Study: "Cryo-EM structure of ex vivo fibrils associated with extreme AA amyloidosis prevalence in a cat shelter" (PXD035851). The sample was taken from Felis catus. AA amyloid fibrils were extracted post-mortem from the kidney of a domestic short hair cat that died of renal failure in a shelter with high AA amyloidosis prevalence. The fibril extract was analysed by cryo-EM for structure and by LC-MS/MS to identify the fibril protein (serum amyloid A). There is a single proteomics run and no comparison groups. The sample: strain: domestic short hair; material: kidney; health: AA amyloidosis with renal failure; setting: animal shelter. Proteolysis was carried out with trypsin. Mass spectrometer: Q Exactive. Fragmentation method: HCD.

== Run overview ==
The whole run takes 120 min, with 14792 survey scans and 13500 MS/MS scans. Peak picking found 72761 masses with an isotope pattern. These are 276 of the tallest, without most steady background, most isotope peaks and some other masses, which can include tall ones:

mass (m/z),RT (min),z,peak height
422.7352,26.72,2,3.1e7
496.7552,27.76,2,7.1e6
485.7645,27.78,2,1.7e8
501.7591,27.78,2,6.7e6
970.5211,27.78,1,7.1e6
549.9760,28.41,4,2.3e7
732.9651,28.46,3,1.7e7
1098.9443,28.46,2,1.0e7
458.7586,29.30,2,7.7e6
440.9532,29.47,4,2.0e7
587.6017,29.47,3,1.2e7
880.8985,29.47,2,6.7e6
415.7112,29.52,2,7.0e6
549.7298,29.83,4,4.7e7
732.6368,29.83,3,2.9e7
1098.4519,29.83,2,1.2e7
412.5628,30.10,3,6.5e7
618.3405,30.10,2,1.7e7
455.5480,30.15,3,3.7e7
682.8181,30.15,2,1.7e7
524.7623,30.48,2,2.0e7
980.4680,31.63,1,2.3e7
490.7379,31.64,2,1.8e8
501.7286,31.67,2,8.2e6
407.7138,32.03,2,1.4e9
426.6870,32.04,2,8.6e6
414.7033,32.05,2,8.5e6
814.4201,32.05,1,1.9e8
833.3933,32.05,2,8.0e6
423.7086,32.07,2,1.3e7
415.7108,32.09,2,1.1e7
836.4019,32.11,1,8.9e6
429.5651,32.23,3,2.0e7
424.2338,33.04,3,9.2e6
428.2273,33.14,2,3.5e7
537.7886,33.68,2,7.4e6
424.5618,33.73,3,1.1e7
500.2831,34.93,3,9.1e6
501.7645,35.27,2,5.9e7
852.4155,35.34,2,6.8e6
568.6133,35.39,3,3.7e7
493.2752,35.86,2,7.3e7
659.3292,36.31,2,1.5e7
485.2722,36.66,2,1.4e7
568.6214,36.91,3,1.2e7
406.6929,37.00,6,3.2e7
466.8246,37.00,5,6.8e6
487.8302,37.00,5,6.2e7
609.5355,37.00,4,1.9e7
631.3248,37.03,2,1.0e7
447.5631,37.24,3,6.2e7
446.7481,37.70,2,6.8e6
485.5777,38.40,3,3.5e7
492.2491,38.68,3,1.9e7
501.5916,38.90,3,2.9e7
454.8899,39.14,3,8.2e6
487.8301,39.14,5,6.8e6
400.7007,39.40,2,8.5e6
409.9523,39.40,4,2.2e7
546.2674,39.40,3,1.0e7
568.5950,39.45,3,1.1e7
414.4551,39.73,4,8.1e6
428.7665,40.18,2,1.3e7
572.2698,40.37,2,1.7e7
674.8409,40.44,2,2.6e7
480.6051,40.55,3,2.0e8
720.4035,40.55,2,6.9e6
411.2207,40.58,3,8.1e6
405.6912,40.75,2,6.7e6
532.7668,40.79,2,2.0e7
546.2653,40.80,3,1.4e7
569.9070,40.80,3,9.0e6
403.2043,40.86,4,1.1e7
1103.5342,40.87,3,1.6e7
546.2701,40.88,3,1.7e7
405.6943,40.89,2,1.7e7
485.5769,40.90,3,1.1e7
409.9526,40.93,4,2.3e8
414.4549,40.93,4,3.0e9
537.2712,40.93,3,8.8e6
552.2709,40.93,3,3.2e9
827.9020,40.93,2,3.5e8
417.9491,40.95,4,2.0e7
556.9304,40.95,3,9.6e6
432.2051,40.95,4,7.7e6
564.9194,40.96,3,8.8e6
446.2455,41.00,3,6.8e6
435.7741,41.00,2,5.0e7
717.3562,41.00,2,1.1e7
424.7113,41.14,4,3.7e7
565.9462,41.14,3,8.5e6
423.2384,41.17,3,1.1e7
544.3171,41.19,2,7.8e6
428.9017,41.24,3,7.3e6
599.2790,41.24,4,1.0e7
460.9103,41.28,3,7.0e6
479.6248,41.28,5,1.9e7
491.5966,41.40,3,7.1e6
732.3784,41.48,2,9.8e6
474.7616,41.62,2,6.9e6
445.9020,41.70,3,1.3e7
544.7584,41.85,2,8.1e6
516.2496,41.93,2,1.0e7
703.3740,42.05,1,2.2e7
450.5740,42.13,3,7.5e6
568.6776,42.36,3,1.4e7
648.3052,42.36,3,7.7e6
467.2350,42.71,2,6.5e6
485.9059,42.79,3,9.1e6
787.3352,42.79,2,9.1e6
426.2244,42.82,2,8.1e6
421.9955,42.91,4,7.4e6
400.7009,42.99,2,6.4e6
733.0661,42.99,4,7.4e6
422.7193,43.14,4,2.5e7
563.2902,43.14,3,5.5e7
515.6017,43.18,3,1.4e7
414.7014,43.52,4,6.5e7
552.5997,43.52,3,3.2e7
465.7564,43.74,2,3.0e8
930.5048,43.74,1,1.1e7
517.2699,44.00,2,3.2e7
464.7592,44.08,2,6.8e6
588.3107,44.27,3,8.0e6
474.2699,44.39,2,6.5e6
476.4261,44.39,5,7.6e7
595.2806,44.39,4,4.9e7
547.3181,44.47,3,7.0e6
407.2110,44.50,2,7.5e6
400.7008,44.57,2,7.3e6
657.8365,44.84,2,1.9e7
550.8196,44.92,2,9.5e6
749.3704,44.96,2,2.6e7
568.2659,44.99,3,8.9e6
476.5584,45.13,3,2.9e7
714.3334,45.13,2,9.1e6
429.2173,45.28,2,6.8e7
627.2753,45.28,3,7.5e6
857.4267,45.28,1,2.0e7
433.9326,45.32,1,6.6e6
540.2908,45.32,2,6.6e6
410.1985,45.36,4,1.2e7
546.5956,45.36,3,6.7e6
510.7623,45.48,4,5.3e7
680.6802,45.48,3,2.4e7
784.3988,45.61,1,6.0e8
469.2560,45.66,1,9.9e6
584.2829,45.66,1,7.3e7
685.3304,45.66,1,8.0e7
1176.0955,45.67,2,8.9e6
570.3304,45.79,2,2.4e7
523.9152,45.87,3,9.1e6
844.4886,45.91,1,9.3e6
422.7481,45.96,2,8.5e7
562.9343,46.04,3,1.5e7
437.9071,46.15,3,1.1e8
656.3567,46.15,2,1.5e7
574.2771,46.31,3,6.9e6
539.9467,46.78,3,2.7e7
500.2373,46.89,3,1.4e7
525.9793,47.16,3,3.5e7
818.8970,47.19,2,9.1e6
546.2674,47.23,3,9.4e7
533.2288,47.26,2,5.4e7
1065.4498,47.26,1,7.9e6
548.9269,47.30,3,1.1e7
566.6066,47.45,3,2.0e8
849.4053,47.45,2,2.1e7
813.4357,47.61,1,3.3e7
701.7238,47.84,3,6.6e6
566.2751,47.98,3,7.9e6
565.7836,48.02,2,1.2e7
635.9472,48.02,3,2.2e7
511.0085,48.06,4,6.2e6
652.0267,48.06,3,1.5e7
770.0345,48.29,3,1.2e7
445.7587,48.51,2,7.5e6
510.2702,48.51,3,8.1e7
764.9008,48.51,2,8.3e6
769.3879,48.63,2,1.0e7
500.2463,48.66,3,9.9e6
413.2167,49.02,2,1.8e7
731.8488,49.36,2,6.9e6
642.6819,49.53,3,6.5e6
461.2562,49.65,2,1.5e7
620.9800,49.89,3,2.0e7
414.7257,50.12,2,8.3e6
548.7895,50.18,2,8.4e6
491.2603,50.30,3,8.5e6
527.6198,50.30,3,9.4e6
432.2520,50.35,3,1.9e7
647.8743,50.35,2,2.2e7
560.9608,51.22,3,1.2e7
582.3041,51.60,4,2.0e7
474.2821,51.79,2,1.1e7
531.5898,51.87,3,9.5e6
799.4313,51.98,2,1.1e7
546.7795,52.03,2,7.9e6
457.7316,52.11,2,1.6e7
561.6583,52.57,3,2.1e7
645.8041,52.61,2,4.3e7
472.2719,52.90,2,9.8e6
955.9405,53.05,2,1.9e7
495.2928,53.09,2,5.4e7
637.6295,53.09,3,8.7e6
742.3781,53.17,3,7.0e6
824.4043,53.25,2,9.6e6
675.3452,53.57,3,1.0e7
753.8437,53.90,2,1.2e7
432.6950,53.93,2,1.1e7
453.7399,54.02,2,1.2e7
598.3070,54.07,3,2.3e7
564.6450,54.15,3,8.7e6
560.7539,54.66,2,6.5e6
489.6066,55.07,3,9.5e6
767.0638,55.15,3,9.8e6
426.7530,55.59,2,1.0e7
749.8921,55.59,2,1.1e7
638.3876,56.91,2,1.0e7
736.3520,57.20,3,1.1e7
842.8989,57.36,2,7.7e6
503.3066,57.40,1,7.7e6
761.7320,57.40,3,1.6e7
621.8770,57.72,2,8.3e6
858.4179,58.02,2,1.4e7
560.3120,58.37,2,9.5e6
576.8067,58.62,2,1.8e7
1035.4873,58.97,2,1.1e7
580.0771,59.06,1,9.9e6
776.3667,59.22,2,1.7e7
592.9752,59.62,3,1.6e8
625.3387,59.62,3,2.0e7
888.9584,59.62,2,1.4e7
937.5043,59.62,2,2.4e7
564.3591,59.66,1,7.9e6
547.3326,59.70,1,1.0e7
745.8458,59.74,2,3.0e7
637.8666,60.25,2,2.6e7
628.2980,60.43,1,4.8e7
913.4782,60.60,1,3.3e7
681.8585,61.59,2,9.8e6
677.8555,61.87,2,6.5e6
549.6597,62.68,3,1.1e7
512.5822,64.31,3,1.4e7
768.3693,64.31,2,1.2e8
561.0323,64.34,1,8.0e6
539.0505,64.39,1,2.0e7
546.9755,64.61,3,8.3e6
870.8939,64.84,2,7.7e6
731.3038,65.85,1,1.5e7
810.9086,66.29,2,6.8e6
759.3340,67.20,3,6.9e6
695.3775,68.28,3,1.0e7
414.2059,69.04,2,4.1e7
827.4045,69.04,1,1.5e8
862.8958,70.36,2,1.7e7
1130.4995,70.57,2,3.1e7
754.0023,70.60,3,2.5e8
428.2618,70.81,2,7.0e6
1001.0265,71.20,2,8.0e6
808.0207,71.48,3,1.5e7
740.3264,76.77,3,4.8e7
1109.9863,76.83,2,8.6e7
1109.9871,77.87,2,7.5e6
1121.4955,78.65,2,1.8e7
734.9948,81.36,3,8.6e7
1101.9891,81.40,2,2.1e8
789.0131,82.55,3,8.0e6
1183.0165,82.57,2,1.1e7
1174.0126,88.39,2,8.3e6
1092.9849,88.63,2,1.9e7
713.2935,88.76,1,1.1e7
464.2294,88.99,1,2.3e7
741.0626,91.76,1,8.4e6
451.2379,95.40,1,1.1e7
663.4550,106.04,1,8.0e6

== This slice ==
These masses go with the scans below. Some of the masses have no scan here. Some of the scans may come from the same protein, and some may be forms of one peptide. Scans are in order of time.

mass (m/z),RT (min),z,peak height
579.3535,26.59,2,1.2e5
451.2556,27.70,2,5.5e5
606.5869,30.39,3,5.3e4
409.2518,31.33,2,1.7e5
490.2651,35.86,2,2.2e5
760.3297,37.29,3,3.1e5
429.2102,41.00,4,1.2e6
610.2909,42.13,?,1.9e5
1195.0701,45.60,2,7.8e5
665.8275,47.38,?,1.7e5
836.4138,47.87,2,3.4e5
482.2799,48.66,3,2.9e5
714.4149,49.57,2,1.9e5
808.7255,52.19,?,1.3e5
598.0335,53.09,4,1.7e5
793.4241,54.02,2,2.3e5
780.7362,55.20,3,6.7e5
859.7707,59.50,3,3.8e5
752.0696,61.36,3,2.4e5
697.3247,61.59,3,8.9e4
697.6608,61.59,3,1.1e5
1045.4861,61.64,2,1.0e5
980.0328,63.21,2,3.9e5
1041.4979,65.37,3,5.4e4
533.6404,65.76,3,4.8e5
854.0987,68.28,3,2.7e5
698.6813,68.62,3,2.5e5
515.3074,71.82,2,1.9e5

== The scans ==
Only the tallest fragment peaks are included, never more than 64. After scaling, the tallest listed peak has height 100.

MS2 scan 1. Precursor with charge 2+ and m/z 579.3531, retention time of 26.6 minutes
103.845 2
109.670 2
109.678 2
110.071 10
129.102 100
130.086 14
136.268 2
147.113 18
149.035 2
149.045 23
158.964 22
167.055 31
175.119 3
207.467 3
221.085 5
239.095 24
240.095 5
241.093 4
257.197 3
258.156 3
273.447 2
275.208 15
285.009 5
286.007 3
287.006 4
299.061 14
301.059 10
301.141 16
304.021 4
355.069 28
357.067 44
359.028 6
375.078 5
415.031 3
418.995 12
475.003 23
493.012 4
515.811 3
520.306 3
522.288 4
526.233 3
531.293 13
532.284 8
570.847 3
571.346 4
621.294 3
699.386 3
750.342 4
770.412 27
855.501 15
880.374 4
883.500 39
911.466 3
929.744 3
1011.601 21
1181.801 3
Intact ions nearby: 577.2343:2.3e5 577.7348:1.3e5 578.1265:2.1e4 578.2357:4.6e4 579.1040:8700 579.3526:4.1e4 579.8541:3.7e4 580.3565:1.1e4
Fragment annotation: y1 = 147.113, y2 = 275.208, b2 = 258.156, b6 = 699.386, b7 = 770.412, b8 = 883.500, b9 = 1011.601, y1-H2O = 129.102, y1-NH3 = 130.086, y2-H2O = 257.197, a8 = 855.501, precursor-NH3++ = 570.847
Shortlist:
1) TREQLAALKK - 98%
Source protein: ATPase inhibitor, mitochondrial (A0ABI7ZT71)

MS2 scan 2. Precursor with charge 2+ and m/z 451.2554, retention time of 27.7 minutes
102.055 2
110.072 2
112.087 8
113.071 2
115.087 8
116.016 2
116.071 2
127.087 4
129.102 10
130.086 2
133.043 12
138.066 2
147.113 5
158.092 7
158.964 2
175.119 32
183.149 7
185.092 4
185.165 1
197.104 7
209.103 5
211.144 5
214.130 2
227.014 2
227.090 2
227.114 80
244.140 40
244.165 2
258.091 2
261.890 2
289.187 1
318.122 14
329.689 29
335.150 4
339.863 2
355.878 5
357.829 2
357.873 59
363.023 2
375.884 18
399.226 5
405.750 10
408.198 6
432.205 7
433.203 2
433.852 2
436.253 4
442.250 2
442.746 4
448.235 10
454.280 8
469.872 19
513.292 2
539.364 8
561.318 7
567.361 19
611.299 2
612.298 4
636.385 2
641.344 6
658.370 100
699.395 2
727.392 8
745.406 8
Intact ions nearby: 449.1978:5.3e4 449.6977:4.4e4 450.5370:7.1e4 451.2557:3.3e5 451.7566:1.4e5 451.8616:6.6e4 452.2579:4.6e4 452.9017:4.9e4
Fragment annotation: y1 = 175.119, y2 = 335.150, y3 = 448.235, y5 = 658.370, y5++ = 329.689, b2 = 244.140, b4 = 454.280, b5 = 567.361, b6 = 727.392, y1-NH3 = 158.092, y2-NH3 = 318.122, y5-NH3 = 641.344, y6-NH3++ = 399.226, b2-NH3 = 227.114, a5 = 539.364, a6 = 699.395, precursor-H2O++ = 442.250, precursor-NH3++ = 442.746, int(LP-CO) = 183.149, int(LP) = 211.144, immonium R-NH3 = 112.087, immonium C(cam) = 133.043
Shortlist:
1) SRLPLC[Carbamidomethyl]R - 65%
2) SRPLLC[Carbamidomethyl]R - 20%
Source protein: Lactate/malate dehydrogenase C-terminal domain-containing protein (MDH1B, A0ABI7Z6L0), if the peptide is right

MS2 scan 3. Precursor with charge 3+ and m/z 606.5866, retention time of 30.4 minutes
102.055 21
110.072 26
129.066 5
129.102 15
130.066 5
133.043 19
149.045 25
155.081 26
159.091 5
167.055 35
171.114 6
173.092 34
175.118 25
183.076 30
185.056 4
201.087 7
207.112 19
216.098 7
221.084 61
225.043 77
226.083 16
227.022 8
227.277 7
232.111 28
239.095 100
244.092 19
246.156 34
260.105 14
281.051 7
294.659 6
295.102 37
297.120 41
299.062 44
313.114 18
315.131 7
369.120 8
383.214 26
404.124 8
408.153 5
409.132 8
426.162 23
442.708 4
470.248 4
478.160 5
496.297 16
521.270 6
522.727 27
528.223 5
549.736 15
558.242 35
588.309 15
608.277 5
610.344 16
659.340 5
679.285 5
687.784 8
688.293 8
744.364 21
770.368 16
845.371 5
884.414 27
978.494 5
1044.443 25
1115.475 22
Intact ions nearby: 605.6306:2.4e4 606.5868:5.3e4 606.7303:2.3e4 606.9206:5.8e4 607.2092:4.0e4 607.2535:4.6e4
Fragment annotation: y1 = 175.118, y2 = 246.156, y3 = 383.214, y4 = 496.297, y5 = 610.344, y6 = 770.368, y7 = 884.414, y7++ = 442.708, y8 = 1044.443, y8++ = 522.727, y9 = 1115.475, y9++ = 558.242, y11++ = 687.784, b2 = 201.087, b3 = 315.131, y9-NH3++ = 549.736, y11-NH3++ = 679.285, b2-H2O = 183.076, b3-H2O = 297.120, b4-H2O = 426.162, a1 = 102.055, a2 = 173.092, int(VA) = 171.114, int(NE-CO) = 216.098, int(NE-H2O) = 226.083, int(C[Carbamidomethyl]V-CO) = 232.111, int(NE) = 244.092, int(C[Carbamidomethyl]V) = 260.105, int(NEC[Carbamidomethyl]) = 404.124, immonium H = 110.072, immonium C(cam) = 133.043
Shortlist:
1) EANEC[Carbamidomethyl]VAC[Carbamidomethyl]NC[Carbamidomethyl]NLHAR - 99%
Source protein: Netrin-1 (NTN1, A0ABI7YQF3)

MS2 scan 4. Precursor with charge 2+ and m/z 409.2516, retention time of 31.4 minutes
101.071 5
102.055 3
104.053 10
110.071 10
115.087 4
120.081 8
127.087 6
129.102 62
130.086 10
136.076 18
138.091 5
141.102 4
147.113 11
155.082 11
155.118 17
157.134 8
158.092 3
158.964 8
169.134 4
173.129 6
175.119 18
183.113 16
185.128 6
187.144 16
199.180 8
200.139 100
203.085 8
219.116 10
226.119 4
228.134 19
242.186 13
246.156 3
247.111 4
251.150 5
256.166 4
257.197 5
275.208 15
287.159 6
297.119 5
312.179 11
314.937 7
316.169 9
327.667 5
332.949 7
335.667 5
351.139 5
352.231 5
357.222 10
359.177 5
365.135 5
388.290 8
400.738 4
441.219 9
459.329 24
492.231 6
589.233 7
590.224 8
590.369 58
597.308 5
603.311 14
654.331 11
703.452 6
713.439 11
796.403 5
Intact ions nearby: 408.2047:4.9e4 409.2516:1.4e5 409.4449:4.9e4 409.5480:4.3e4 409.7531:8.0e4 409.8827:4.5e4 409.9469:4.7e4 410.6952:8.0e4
Fragment annotation: y1 = 147.113, y2 = 275.208, y3 = 388.290, y4 = 459.329, y5 = 590.369, y6 = 703.452, y6++ = 352.231, b2 = 228.134, b3 = 359.177, y1-H2O = 129.102, y1-NH3 = 130.086, y2-H2O = 257.197, a2 = 200.139, precursor-NH3++ = 400.738, int(LMA) = 316.169, immonium M = 104.053
Shortlist:
1) NLMALKK - 99%
Source protein: Palmitoyl-protein thioesterase 1 (PPT1, A0ABI8AJ61)

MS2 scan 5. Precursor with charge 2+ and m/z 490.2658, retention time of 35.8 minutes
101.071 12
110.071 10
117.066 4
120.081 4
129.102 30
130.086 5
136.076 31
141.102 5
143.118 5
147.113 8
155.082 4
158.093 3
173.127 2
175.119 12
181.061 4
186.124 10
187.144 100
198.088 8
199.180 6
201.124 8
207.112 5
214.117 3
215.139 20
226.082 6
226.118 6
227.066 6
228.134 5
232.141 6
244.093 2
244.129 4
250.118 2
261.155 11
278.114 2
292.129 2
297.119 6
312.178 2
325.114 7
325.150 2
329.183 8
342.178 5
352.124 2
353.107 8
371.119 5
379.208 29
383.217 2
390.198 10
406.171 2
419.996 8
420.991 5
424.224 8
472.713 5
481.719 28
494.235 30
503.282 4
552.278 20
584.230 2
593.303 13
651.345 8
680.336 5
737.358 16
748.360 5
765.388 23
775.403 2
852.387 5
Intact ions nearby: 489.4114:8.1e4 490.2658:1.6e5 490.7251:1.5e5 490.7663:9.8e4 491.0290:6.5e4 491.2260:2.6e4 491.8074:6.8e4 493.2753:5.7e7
Fragment annotation: y1 = 147.113, y2 = 261.155, y3 = 424.224, y5 = 552.278, y6 = 651.345, y7 = 765.388, b2 = 215.139, b3 = 329.183, y1-H2O = 129.102, y1-NH3 = 130.086, y2-NH3 = 244.129, y7-NH3 = 748.360, a2 = 187.144, int(VGA) = 228.134, int(GAY) = 292.129, int(NVGA) = 342.178, int(GAYN) = 406.171, immonium Y = 136.076
Shortlist:
1) TLNVGAYNK - 99%
Source protein: Palmitoyl-protein thioesterase 1 (PPT1, A0ABI8AJ61)
Likely interfering peptide: QDGSVDFGR [z=2] - y1 = 175.119, y2 = 232.141, b2 = 244.093, y3 = 379.208, y4 = 494.235, y5 = 593.303, y6 = 680.336, y7 = 737.358, y8 = 852.387

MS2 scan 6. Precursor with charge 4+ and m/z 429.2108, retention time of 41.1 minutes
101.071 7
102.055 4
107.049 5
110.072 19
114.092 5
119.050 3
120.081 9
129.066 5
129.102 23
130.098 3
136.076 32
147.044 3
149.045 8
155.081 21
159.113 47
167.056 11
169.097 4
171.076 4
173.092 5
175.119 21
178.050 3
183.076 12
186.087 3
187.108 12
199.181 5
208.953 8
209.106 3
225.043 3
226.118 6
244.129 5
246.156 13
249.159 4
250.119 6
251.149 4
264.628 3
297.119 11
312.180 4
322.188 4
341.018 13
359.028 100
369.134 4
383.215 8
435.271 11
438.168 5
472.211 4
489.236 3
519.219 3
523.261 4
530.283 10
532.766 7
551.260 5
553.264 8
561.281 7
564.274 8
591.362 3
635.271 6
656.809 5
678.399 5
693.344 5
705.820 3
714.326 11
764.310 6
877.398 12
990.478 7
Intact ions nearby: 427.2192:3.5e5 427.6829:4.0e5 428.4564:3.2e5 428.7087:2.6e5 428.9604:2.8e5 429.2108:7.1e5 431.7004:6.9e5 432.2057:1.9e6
Fragment annotation: y1 = 175.119, y2 = 312.180, y3 = 472.211, y4 = 635.271, y5 = 764.310, y6 = 877.398, y7 = 990.478, y8++ = 564.274, y10++ = 656.809, y11++ = 714.326, b2 = 187.108, y11-NH3++ = 705.820, b2-H2O = 169.097, a2 = 159.113, immonium Q = 101.071, immonium E = 102.055, immonium H = 110.072, immonium Y = 136.076
Shortlist:
1) VSVDGQHLLEYC[Carbamidomethyl]HR isolated at M+1 - 99%
Source protein: Galectin (M3WB02)

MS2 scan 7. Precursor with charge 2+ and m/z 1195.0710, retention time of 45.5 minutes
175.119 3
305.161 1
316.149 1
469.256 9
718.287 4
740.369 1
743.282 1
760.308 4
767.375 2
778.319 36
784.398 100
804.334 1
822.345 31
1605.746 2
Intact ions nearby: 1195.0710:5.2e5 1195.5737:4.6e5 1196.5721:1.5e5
Fragment annotation: none
Shortlist: no confident match

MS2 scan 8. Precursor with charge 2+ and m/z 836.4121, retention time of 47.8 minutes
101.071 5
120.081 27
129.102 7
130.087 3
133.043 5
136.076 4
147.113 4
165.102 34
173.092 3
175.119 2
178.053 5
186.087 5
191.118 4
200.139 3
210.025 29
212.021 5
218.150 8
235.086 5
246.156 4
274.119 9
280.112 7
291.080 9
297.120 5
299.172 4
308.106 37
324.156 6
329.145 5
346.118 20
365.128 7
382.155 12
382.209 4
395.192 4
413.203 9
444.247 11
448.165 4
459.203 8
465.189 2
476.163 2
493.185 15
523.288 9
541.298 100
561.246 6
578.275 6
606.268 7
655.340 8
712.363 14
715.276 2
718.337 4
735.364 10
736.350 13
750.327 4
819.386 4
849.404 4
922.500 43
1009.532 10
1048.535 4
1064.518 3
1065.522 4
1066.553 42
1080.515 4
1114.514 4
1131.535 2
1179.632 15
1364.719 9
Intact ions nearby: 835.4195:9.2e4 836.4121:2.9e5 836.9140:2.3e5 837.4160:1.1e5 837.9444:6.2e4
Fragment annotation: y1 = 147.113, y2 = 218.150, y4 = 444.247, y5 = 541.298, y6 = 655.340, y7 = 712.363, y9 = 922.500, y10 = 1009.532, y11 = 1066.553, y12 = 1179.632, y14 = 1364.719, b2 = 308.106, b3 = 365.128, b4 = 493.185, b5 = 606.268, b7 = 750.327, b11 = 1131.535, y1-H2O = 129.102, y1-NH3 = 130.087, y2-H2O = 200.139, y5-H2O = 523.288, y11-H2O = 1048.535, b4-NH3 = 476.163, a2 = 280.112, a4 = 465.189, a5 = 578.275, int(GQ) = 186.087, int(GQL) = 299.172, int(PPE) = 324.156, int(C[Carbamidomethyl]GQ) = 346.118, int(PLGN) = 382.209, int(PPEA) = 395.192, int(C[Carbamidomethyl]GQL) = 459.203, immonium Q = 101.071, immonium F = 120.081, immonium C(cam) = 133.043
Shortlist:
1) FC[Carbamidomethyl]GQLGSPLGNPPEAK - 99%
Source protein: complement subcomponent C1r (C1R, A0ABI7YST5)

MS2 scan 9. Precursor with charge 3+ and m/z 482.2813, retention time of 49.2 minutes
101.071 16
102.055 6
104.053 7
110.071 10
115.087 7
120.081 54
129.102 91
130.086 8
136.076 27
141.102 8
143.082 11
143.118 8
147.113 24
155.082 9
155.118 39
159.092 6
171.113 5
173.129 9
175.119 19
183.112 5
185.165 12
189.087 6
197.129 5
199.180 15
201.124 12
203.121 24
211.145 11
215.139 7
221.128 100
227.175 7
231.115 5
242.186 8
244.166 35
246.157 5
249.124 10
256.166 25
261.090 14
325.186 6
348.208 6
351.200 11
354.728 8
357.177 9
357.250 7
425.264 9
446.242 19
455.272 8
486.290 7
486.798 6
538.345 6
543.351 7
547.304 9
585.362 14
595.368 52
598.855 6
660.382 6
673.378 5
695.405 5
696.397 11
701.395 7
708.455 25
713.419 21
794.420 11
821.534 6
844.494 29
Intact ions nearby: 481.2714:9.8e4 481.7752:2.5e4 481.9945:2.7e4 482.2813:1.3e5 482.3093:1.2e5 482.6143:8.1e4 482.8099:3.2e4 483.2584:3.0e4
Fragment annotation: y1 = 147.113, y5 = 543.351, y8 = 844.494, y9++ = 486.798, y12++ = 673.378, b2 = 231.115, y1-H2O = 129.102, y1-NH3 = 130.086, y4-NH3++ = 215.139, y11-H2O++ = 598.855, a2 = 203.121, immonium E = 102.055, immonium M = 104.053, immonium F = 120.081
Shortlist:
1) VMEIKPGFPVTVK - 99%
Source protein: FAD dependent oxidoreductase domain-containing protein (PIPOX, A0ABI8ALK1)
Likely interfering peptide: AALLGLLHR [z=2] - b2 = 143.082, y1 = 175.119, b3 = 256.166, y3 = 425.264, y4 = 538.345, y5 = 595.368, y6 = 708.455, y7 = 821.534

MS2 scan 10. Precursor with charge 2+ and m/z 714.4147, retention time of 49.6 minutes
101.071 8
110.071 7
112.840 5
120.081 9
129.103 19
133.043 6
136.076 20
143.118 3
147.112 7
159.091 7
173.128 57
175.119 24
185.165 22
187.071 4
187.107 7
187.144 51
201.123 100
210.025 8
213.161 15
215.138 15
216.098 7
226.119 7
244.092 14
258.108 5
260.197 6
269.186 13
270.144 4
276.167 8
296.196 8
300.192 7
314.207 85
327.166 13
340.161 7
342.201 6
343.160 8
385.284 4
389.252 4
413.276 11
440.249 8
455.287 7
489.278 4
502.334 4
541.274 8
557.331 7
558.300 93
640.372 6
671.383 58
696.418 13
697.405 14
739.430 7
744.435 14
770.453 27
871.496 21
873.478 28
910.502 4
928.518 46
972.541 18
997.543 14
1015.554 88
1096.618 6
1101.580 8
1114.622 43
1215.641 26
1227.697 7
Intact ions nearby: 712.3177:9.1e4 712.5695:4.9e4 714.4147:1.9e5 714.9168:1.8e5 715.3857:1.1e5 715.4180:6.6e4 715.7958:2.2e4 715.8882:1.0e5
Fragment annotation: y1 = 175.119, y5 = 558.300, y6 = 671.383, y7 = 770.453, y8 = 871.496, y9 = 928.518, y10 = 1015.554, y11 = 1114.622, y12 = 1227.697, b2 = 201.123, b3 = 314.207, b4 = 413.276, b6 = 557.331, y5-NH3 = 541.274, y9-H2O = 910.502, y10-H2O = 997.543, y11-H2O = 1096.618, b3-H2O = 296.196, b7-H2O = 640.372, b8-H2O = 739.430, a2 = 173.128, a4 = 385.284, int(IV-CO) = 185.165, int(VS) = 187.107, int(IV) = 213.161, int(IVS) = 300.192, immonium Q = 101.071
Shortlist:
1) SIIVSGTVLPSAQR - 99%
Source protein: Galectin (M3WB02)

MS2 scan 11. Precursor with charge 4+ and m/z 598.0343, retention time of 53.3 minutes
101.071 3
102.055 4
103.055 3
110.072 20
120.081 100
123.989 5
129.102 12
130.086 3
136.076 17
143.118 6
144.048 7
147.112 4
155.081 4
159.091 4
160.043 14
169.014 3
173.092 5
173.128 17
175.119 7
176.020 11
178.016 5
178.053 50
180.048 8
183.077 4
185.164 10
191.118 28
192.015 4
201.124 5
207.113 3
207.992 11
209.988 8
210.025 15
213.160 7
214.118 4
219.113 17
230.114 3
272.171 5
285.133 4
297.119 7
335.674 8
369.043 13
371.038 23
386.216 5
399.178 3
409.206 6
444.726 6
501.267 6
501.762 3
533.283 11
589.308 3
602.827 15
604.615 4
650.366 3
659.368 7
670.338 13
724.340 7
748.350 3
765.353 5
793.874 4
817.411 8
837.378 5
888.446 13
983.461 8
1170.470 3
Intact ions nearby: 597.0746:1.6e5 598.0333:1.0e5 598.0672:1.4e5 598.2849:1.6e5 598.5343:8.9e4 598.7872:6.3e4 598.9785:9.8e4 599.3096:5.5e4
Fragment annotation: y1 = 175.119, y2 = 272.171, y3 = 386.216, y4 = 533.283, y5 = 670.338, y5++ = 335.674, y6 = 817.411, y6++ = 409.206, y7 = 888.446, y7++ = 444.726, y8++ = 501.267, y13++ = 765.353, y14++ = 793.874, y15++ = 837.378, y19+++ = 724.340, b2 = 219.113, a2 = 191.118, int(GP) = 155.081, int(VN) = 214.118, int(FH) = 285.133, int(NFH) = 399.178, immonium H = 110.072, immonium F = 120.081
Shortlist:
1) FAVNFHSGPSDNDIAFHFNPR - 99%
Source protein: Galectin (M3WB02)

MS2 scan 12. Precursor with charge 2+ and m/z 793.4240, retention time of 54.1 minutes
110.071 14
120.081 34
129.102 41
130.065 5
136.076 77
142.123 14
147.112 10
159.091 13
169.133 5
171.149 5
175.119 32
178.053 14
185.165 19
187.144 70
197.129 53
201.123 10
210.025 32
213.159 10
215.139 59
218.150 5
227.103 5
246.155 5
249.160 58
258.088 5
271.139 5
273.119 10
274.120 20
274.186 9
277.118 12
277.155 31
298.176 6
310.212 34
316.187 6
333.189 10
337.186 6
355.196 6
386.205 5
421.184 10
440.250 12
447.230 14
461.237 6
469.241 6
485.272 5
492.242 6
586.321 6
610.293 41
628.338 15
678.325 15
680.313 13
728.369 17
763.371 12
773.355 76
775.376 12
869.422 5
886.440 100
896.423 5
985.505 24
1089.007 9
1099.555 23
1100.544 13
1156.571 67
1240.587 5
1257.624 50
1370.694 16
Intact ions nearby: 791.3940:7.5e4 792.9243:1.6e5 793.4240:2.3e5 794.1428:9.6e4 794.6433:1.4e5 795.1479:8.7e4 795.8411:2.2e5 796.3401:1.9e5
Fragment annotation: y1 = 175.119, y3 = 333.189, y4 = 447.230, y5 = 610.293, y6 = 773.355, y7 = 886.440, y8 = 985.505, y9 = 1099.555, y10 = 1156.571, y11 = 1257.624, y12 = 1370.694, b2 = 215.139, y7-NH3 = 869.422, y11-NH3 = 1240.587, b2-H2O = 197.129, b3-H2O = 310.212, a2 = 187.144, int(VL-CO) = 185.165, int(VL) = 213.159, int(LY-CO) = 249.160, int(GNV) = 271.139, int(TGN) = 273.119, int(LY) = 277.155, int(TLT-H2O) = 298.176, int(TLT) = 316.187, int(LTGN) = 386.205, immonium Y = 136.076
Shortlist:
1) ITLTGNVLYYNGTR isolated at M+1 - 99%
Source protein: Galectin (M3WB02)

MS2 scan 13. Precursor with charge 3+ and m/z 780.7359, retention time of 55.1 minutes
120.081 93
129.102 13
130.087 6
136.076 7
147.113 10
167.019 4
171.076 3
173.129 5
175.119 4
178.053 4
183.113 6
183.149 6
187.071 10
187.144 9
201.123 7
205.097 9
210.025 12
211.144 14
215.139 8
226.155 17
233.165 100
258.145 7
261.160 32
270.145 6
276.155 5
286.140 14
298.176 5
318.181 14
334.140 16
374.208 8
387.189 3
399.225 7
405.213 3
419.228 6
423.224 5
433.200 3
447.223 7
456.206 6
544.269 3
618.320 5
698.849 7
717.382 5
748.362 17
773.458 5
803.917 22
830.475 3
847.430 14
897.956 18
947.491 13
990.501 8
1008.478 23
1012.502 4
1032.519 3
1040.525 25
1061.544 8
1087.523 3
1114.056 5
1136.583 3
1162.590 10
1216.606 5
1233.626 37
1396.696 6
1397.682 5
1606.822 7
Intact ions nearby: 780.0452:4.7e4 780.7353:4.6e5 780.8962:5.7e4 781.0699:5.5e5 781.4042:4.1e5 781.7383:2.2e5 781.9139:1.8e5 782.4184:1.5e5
Fragment annotation: y1 = 147.113, y2 = 276.155, y3 = 423.224, y6 = 748.362, y8 = 1008.478, y9 = 1136.583, y10 = 1233.626, y11 = 1396.696, y11++ = 698.849, y13 = 1606.822, y13++ = 803.917, y14++ = 847.430, y15++ = 897.956, y16++ = 947.491, y18++ = 1040.525, y19++ = 1114.056, b2 = 261.160, b3 = 318.181, b4 = 447.223, y1-H2O = 129.102, y1-NH3 = 130.087, y2-H2O = 258.145, y3-H2O = 405.213, y10-NH3 = 1216.606, a2 = 233.165, a4 = 419.228, int(VT-CO) = 173.129, int(VT-H2O) = 183.113, int(PL-CO) = 183.149, int(GE) = 187.071, int(VT) = 201.123, int(FG) = 205.097, int(PL) = 211.144, int(PK) = 226.155, int(GEV) = 286.140, int(SPL) = 298.176, int(FGE) = 334.140, int(PLY) = 374.208, int(GEVT) = 387.189, int(TSPL) = 399.225, immonium F = 120.081, immonium Y = 136.076
Shortlist:
1) LFGEVTSPLYPKPYPNNFEK - 99%
Source protein: complement subcomponent C1r (C1R, A0ABI7YST5)

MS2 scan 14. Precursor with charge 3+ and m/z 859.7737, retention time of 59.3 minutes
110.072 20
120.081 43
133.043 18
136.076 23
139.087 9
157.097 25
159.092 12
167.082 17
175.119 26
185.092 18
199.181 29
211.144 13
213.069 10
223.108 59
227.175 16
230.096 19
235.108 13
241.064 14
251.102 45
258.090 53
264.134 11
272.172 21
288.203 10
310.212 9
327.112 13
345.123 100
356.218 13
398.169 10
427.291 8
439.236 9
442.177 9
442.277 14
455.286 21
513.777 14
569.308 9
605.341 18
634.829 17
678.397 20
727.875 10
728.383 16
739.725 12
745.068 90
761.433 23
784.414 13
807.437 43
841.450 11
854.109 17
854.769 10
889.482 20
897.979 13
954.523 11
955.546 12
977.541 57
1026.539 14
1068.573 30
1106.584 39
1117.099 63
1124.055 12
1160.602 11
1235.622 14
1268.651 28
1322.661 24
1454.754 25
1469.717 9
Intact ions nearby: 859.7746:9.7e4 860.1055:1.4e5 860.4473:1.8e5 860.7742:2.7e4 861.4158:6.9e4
Fragment annotation: y1 = 175.119, y2 = 272.172, y4 = 442.277, y5 = 605.341, y7 = 761.433, y8 = 889.482, y9 = 1026.539, y9++ = 513.777, y12 = 1268.651, y12++ = 634.829, y14 = 1454.754, y14++ = 727.875, y15++ = 784.414, y17++ = 897.979, y18++ = 954.523, y20++ = 1068.573, y21++ = 1117.099, y21+++ = 745.068, y22++ = 1160.602, b2 = 258.090, b3 = 345.123, b4 = 442.177, b3-H2O = 327.112, a1 = 133.043, a2 = 230.096, precursor-NH3+++ = 854.109, int(VG) = 157.097, int(PS-H2O) = 167.082, int(PS) = 185.092, int(LI-CO) = 199.181, int(LP) = 211.144, int(LI) = 227.175, int(PPMI) = 439.236, int(PMINL) = 569.308, immonium H = 110.072, immonium Y = 136.076, y14++ iso1 = 728.383
Shortlist:
1) C[Carbamidomethyl]PSPPMINLISVGGQHQGVYGLPR - 99%
Source protein: Palmitoyl-protein thioesterase 1 (PPT1, A0ABI8AJ61)

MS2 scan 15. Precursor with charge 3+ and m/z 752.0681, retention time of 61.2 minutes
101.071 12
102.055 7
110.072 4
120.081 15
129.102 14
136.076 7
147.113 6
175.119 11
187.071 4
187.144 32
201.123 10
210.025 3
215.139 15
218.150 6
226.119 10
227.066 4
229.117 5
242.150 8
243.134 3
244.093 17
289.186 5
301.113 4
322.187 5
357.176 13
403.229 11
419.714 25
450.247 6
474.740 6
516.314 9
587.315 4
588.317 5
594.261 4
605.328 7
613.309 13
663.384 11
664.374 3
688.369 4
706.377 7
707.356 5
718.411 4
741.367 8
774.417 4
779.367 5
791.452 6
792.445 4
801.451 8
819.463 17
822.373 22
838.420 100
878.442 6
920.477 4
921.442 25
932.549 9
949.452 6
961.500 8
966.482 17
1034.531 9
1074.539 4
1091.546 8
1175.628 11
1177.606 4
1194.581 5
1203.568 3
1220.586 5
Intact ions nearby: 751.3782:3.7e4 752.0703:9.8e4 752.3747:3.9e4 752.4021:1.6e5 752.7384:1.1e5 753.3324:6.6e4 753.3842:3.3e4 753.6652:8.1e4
Fragment annotation: y1 = 175.119, y2 = 322.187, y3 = 450.247, y4 = 613.309, y5 = 741.367, y6 = 838.420, y6++ = 419.714, y7 = 966.482, y9 = 1194.581, b2 = 215.139, b5 = 605.328, b6 = 706.377, b7 = 819.463, b8 = 932.549, b10 = 1175.628, b10++ = 588.317, y7-NH3 = 949.452, b5-H2O = 587.315, b6-H2O = 688.369, b7-H2O = 801.451, a2 = 187.144, int(LD-CO) = 201.123, int(QP) = 226.119, int(LD) = 229.117, int(IQ) = 242.150, int(QD) = 244.093, int(IQD) = 357.176, immonium Q = 101.071, immonium F = 120.081, immonium Y = 136.076
Shortlist:
1) TLDKFTIIQDLQPQYQFR - 99%
Source protein: complement subcomponent C1r (C1R, A0ABI7YST5)

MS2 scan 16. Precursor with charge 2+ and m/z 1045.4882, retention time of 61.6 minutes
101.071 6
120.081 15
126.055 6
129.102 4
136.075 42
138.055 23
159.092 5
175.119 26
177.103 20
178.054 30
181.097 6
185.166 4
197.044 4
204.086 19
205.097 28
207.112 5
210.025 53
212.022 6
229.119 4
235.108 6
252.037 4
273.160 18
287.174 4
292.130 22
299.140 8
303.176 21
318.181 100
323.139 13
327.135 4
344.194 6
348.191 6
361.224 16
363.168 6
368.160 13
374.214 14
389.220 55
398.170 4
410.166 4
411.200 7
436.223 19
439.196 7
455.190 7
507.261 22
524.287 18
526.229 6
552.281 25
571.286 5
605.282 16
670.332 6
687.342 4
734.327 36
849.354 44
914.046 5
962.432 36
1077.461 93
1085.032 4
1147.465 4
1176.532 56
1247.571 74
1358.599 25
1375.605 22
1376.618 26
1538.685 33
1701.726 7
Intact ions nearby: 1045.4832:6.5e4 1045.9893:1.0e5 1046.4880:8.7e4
Fragment annotation: y1 = 175.119, y2 = 303.176, y3 = 374.214, y5 = 605.282, y6 = 734.327, y7 = 849.354, y8 = 962.432, y9 = 1077.461, y10 = 1176.532, y11 = 1247.571, y13 = 1538.685, b2 = 205.097, b3 = 318.181, b4 = 389.220, b5 = 552.281, y12-NH3 = 1358.599, a2 = 177.103, a4 = 361.224, a5 = 524.287, int(AY-CO) = 207.112, int(DL) = 229.119, int(AY) = 235.108, int(YQ) = 292.130, int(YY-CO) = 299.140, int(YY) = 327.135, int(LAY) = 348.191, int(YQA) = 363.168, int(AYY) = 398.170, int(YYQ) = 455.190, int(AYYQ) = 526.229, immonium Q = 101.071, immonium F = 120.081, immonium Y = 136.075
Shortlist:
1) GFLAYYQAVDLDEC[Carbamidomethyl]AAQR - 99%
Source protein: complement subcomponent C1r (C1R, A0ABI7YST5)

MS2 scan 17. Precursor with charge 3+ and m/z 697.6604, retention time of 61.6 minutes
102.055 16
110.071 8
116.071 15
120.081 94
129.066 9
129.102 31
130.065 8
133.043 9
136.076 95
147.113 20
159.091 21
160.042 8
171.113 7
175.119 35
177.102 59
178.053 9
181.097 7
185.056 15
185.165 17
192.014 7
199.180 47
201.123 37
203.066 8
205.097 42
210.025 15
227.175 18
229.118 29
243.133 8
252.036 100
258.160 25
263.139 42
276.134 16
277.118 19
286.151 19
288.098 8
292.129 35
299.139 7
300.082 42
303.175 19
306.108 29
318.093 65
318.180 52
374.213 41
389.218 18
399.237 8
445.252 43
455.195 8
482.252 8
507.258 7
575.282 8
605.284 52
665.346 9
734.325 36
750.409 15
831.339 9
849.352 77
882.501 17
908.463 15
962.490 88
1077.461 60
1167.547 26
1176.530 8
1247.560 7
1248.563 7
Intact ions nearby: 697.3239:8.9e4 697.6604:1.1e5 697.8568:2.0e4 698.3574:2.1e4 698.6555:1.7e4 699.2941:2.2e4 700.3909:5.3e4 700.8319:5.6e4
Fragment annotation: y1 = 175.119, y2 = 303.175, y3 = 374.213, y4 = 445.252, y5 = 605.284, y6 = 734.325, y7 = 849.352, y9 = 1077.461, y10 = 1176.530, y11 = 1247.560, b2 = 205.097, b3 = 318.180, b4 = 389.218, y2-NH3 = 286.151, y7-H2O = 831.339, a2 = 177.102, int(AV) = 171.113, int(DL-CO) = 201.123, int(DL) = 229.118, int(YQ) = 292.129, int(YYQ) = 455.195, immonium E = 102.055, immonium F = 120.081, immonium C(cam) = 133.043, immonium Y = 136.076, y11 iso1 = 1248.563
Shortlist:
1) GFLAYYQAVDLDEC[Carbamidomethyl]AAQR isolated at M+1 - 99%
Source protein: complement subcomponent C1r (C1R, A0ABI7YST5)

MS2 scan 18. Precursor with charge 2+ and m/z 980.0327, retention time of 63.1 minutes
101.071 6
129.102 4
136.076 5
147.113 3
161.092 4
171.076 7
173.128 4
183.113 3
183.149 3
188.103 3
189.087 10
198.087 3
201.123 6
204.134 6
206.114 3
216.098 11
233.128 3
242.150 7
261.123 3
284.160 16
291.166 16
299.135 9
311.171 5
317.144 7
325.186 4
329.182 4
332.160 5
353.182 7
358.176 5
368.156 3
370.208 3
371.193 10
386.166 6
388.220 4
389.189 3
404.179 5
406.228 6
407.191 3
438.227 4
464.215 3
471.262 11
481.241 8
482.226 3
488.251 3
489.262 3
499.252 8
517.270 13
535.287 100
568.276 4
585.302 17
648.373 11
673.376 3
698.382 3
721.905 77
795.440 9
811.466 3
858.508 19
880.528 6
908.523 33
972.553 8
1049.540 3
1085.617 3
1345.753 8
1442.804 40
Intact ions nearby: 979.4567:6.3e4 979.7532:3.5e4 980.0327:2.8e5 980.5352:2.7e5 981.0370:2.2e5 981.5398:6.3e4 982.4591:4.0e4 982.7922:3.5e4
Fragment annotation: y1 = 147.113, y2 = 204.134, y3 = 291.166, y5 = 535.287, y6 = 648.373, y8 = 858.508, y9 = 972.553, y12 = 1345.753, y12++ = 673.376, y13 = 1442.804, y13++ = 721.905, b2 = 201.123, y1-H2O = 129.102, b2-H2O = 183.113, b3-H2O = 284.160, b4-H2O = 371.193, b5-H2O = 499.252, a2 = 173.128, int(ST-CO) = 161.092, int(ST-H2O) = 171.076, int(SQ-CO) = 188.103, int(ST) = 189.087, int(SQ-H2O) = 198.087, int(SQ) = 216.098, int(PY-CO) = 233.128, int(PY) = 261.123, int(TSQ-H2O) = 299.135, int(TSQ) = 317.144, int(LNP) = 325.186, int(PFS) = 332.160, int(PPY) = 358.176, int(STSQ) = 404.179, int(PPYL) = 471.262, int(PYLN) = 488.251, int(PPYLN) = 585.302, int(PYLNPI) = 698.382, immonium Q = 101.071, immonium Y = 136.076
Shortlist:
1) LSTSQPPYLNPIIPFSGK - 99%
Source protein: Galectin (M3WB02)

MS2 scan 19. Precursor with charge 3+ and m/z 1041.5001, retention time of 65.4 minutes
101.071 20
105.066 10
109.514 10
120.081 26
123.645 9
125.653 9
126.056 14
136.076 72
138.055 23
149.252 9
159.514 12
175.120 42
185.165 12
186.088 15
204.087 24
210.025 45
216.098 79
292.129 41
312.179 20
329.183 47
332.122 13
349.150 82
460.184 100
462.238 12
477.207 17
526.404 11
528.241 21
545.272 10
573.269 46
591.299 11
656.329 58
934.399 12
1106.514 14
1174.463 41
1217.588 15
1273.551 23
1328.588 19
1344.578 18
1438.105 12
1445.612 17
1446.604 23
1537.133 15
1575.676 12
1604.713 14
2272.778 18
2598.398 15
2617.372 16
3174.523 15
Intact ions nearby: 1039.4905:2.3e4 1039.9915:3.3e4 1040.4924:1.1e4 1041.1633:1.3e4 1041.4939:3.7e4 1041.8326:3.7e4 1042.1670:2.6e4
Fragment annotation: y1 = 175.120, y2 = 312.179, y5 = 656.329, y9 = 1174.463, y10 = 1273.551, y11 = 1344.578, y12 = 1445.612, b2 = 186.088, b3 = 349.150, b4 = 477.207, y13-NH3 = 1575.676, b3-NH3 = 332.122, b4-NH3 = 460.184, b5-NH3 = 573.269, a1 = 101.071, int(YQ) = 292.129, int(GYQL) = 462.238, immonium F = 120.081, immonium Y = 136.076, y12 iso1 = 1446.604
Shortlist:
1) QGYQLVEGNQVLLSFTAVC[Carbamidomethyl]QDDGTWHR isolated at M+1 - 85%
Source protein: complement subcomponent C1r (C1R, A0ABI7YST5)

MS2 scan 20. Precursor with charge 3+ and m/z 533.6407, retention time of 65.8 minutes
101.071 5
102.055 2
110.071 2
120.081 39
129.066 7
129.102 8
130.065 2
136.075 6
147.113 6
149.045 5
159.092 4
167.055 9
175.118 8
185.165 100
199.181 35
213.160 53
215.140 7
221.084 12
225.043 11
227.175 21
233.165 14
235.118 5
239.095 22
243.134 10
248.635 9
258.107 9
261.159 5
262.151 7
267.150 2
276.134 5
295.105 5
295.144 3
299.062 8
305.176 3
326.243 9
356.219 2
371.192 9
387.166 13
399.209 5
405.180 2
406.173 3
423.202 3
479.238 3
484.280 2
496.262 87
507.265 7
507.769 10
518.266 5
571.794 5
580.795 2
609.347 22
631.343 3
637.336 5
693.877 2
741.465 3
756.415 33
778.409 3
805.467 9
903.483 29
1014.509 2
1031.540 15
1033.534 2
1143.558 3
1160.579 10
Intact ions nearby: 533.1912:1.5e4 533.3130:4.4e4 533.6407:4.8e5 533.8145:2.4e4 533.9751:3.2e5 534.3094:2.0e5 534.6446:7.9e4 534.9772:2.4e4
Fragment annotation: y1 = 175.118, y2 = 262.151, y3 = 399.209, y4 = 496.262, y4++ = 248.635, y5 = 609.347, y5++ = 305.176, y6 = 756.415, y7 = 903.483, y8 = 1031.540, y9 = 1160.579, y9++ = 580.795, y10++ = 637.336, y11++ = 693.877, b2 = 213.160, b3 = 326.243, y4-NH3 = 479.238, y8-NH3 = 1014.509, y8-H2O++ = 507.265, y9-NH3 = 1143.558, y9-H2O++ = 571.794, a2 = 185.165, int(IL-CO) = 199.181, int(LE-CO) = 215.140, int(IL) = 227.175, int(FL-CO) = 233.165, int(PH) = 235.118, int(LE) = 243.134, int(EQ) = 258.107, int(FL) = 261.159, int(FF-CO) = 267.150, int(QF) = 276.134, int(FF) = 295.144, int(LLE) = 356.219, int(LEQ) = 371.192, int(QFF) = 423.202, int(LLEQ) = 484.280, immonium Q = 101.071, immonium E = 102.055, immonium H = 110.071, immonium F = 120.081
Shortlist:
1) VILLEQFFLPHSR - 99%
Source protein: FAD dependent oxidoreductase domain-containing protein (PIPOX, A0ABI8ALK1)

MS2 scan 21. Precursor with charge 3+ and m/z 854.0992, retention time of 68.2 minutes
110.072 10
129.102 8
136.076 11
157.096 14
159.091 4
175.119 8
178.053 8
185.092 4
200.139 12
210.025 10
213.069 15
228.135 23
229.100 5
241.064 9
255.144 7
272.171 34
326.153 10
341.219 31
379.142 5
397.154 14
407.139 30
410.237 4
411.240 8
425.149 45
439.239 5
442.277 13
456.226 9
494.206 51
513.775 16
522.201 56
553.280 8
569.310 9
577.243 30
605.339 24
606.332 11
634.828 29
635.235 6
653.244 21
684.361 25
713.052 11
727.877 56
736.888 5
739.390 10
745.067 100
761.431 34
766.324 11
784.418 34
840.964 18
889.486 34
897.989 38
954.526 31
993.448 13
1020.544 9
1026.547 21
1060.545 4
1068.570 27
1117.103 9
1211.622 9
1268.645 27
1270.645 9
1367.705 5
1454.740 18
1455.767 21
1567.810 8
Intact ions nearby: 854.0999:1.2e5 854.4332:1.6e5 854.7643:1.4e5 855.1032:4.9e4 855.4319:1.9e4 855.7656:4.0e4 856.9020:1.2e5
Relative to scan 14, this peptide measures about 17.02 Da lighter. Shared peaks include scan 14's y14, y14++, y15++, y17++, y18++, y20++, y21++ and y21+++. Shifted by that mass: scan 14's b2 to 241.064, b4 to 425.149.
Fragment annotation: y1 = 175.119, y2 = 272.171, y4 = 442.277, y5 = 605.339, y7 = 761.431, y8 = 889.486, y9 = 1026.547, y9++ = 513.775, y11 = 1211.622, y12 = 1268.645, y12++ = 634.828, y13 = 1367.705, y13++ = 684.361, y14 = 1454.740, y14++ = 727.877, y15++ = 784.418, y16++ = 840.964, y17++ = 897.989, y18++ = 954.526, y20++ = 1068.570, y21++ = 1117.103, y21+++ = 745.067, b2 = 241.064, b4 = 425.149, b5 = 522.201, b6 = 653.244, b7 = 766.324, b9 = 993.448, y2-NH3 = 255.144, b4-H2O = 407.139, b6-H2O = 635.235, a2 = 213.069, a4 = 397.154, a5 = 494.206, int(VG-CO) = 129.102, int(VG) = 157.096, int(PS) = 185.092, int(IN-CO) = 200.139, int(IN) = 228.135, int(PM) = 229.100, int(PPM) = 326.153, int(INL) = 341.219, int(PPMI) = 439.239, int(PMIN) = 456.226, int(PPMIN) = 553.280, int(PMINL) = 569.310, immonium H = 110.072, immonium Y = 136.076
Shortlist:
1) C[Pyro-carbamidomethyl]PSPPMINLISVGGQHQGVYGLPR - 75%
Source protein: Palmitoyl-protein thioesterase 1 (PPT1, A0ABI8AJ61), if the peptide is right

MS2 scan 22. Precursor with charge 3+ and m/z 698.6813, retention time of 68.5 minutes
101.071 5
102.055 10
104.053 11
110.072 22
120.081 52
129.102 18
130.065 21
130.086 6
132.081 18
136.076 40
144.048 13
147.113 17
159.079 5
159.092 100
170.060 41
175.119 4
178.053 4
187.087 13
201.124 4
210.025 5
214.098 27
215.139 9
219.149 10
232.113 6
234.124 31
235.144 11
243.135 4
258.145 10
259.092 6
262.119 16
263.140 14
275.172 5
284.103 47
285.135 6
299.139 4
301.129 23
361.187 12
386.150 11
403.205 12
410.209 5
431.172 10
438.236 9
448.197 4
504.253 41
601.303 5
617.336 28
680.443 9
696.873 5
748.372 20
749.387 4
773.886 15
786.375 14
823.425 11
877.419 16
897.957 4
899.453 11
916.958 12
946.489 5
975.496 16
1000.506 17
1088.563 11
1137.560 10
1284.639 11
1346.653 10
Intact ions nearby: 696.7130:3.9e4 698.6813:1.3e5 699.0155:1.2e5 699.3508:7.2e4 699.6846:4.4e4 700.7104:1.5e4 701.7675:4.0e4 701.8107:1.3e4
Fragment annotation: y1 = 175.119, y3 = 403.205, y4 = 504.253, y5 = 617.336, y6 = 748.372, y7 = 877.419, y15++ = 916.958, b2 = 262.119, b8 = 975.496, b9 = 1088.563, b11 = 1346.653, b5-NH3 = 601.303, a2 = 234.124, immonium E = 102.055, immonium M = 104.053, immonium F = 120.081
Shortlist:
1) NFSLRIDELEEMLTNNR - 99%
Source protein: NADH dehydrogenase [ubiquinone] iron-sulfur protein 2, mitochondrial (NDUFS2, A0ABI7XYQ6)
Likely interfering peptide: WNFVYVFHTLGQYYQK [z=3] - y1 = 147.113, y2 = 275.172, b2 = 301.129, y3 = 438.236, b3 = 448.197, y6 = 786.375, y8 = 1000.506, y10 = 1284.639

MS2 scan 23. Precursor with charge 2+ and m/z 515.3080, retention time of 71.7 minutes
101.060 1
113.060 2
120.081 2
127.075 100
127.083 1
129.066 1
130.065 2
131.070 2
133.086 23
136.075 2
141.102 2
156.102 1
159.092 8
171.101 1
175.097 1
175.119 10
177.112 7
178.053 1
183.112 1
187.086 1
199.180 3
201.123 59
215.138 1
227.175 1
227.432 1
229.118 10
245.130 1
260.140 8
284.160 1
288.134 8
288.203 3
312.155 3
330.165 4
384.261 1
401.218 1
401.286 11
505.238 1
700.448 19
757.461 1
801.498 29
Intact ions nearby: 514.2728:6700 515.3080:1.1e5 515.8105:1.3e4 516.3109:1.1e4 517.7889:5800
Fragment annotation: y1 = 175.119, y2 = 288.203, y3 = 401.286, y5 = 700.448, y6 = 801.498, b2 = 229.118, b3 = 330.165, y3-NH3 = 384.261, b3-H2O = 312.155, a2 = 201.123, int(LL-CO) = 199.180, int(IT) = 215.138, int(LL) = 227.175, int(TW-CO) = 260.140, int(TW) = 288.134, int(ITW) = 401.218, immonium W = 159.092
Shortlist:
1) DITWLLLR - 99%
Source protein: receptor protein-tyrosine kinase (FLT1, A0ABI7YGX4)

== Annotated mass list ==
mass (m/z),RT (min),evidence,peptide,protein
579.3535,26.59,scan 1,TREQLAALKK,"ATPase inhibitor, mitochondrial (A0ABI7ZT71)"
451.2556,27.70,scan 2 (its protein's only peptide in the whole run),SRLPLC[Carbamidomethyl]R (uncertain),"MDH1B, if the peptide is right (rests on one peptide)"
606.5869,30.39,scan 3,EANEC[Carbamidomethyl]VAC[Carbamidomethyl]NC[Carbamidomethyl]NLHAR,NTN1
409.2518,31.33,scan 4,NLMALKK,PPT1
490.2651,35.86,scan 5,TLNVGAYNK,PPT1
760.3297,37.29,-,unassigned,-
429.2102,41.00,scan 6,VSVDGQHLLEYC[Carbamidomethyl]HR isolated at M+1,Galectin (M3WB02)
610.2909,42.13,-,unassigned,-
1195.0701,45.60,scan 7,unassigned,-
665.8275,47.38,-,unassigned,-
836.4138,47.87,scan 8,FC[Carbamidomethyl]GQLGSPLGNPPEAK,C1R
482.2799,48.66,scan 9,VMEIKPGFPVTVK,PIPOX
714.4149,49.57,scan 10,SIIVSGTVLPSAQR,Galectin (M3WB02)
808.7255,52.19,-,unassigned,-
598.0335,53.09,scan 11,FAVNFHSGPSDNDIAFHFNPR,Galectin (M3WB02)
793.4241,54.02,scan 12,ITLTGNVLYYNGTR isolated at M+1,Galectin (M3WB02)
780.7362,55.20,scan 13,LFGEVTSPLYPKPYPNNFEK,C1R
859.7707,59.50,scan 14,C[Carbamidomethyl]PSPPMINLISVGGQHQGVYGLPR,PPT1
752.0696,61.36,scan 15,TLDKFTIIQDLQPQYQFR,C1R
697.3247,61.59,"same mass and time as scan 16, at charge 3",GFLAYYQAVDLDEC[Carbamidomethyl]AAQR,C1R
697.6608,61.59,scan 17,GFLAYYQAVDLDEC[Carbamidomethyl]AAQR isolated at M+1,C1R
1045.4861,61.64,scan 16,GFLAYYQAVDLDEC[Carbamidomethyl]AAQR,C1R
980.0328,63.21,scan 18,LSTSQPPYLNPIIPFSGK,Galectin (M3WB02)
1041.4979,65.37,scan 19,QGYQLVEGNQVLLSFTAVC[Carbamidomethyl]QDDGTWHR isolated at M+1,C1R
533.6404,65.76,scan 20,VILLEQFFLPHSR,PIPOX
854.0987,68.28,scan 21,C[Pyro-carbamidomethyl]PSPPMINLISVGGQHQGVYGLPR (uncertain),"PPT1, if the peptide is right"
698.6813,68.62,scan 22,NFSLRIDELEEMLTNNR,NDUFS2
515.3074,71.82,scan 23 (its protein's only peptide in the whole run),DITWLLLR,FLT1 (rests on one peptide)

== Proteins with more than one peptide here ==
- Scans 4, 5 and 14: 3 peptides of Palmitoyl-protein thioesterase 1 (PPT1, A0ABI8AJ61). These scans cover residues 128-151, 166-174 and 218-224 of its 306 residues. Scan 21 may belong here too.
- Scans 6, 10, 11, 12 and 18: 5 peptides of Galectin (M3WB02). These scans cover residues 3-20, 31-65, 241-254 and 320-333 of its 356 residues.
- Scans 8, 13, 15, 16, 17 and 19: 5 peptides of complement subcomponent C1r (C1R, A0ABI7YST5). These scans cover residues 71-90, 134-149, 179-196, 360-377 and 386-412 of its 754 residues.
- Scans 9 and 20: 2 peptides of FAD dependent oxidoreductase domain-containing protein (PIPOX, A0ABI8ALK1). These scans cover residues 33-45 and 175-187 of its 392 residues.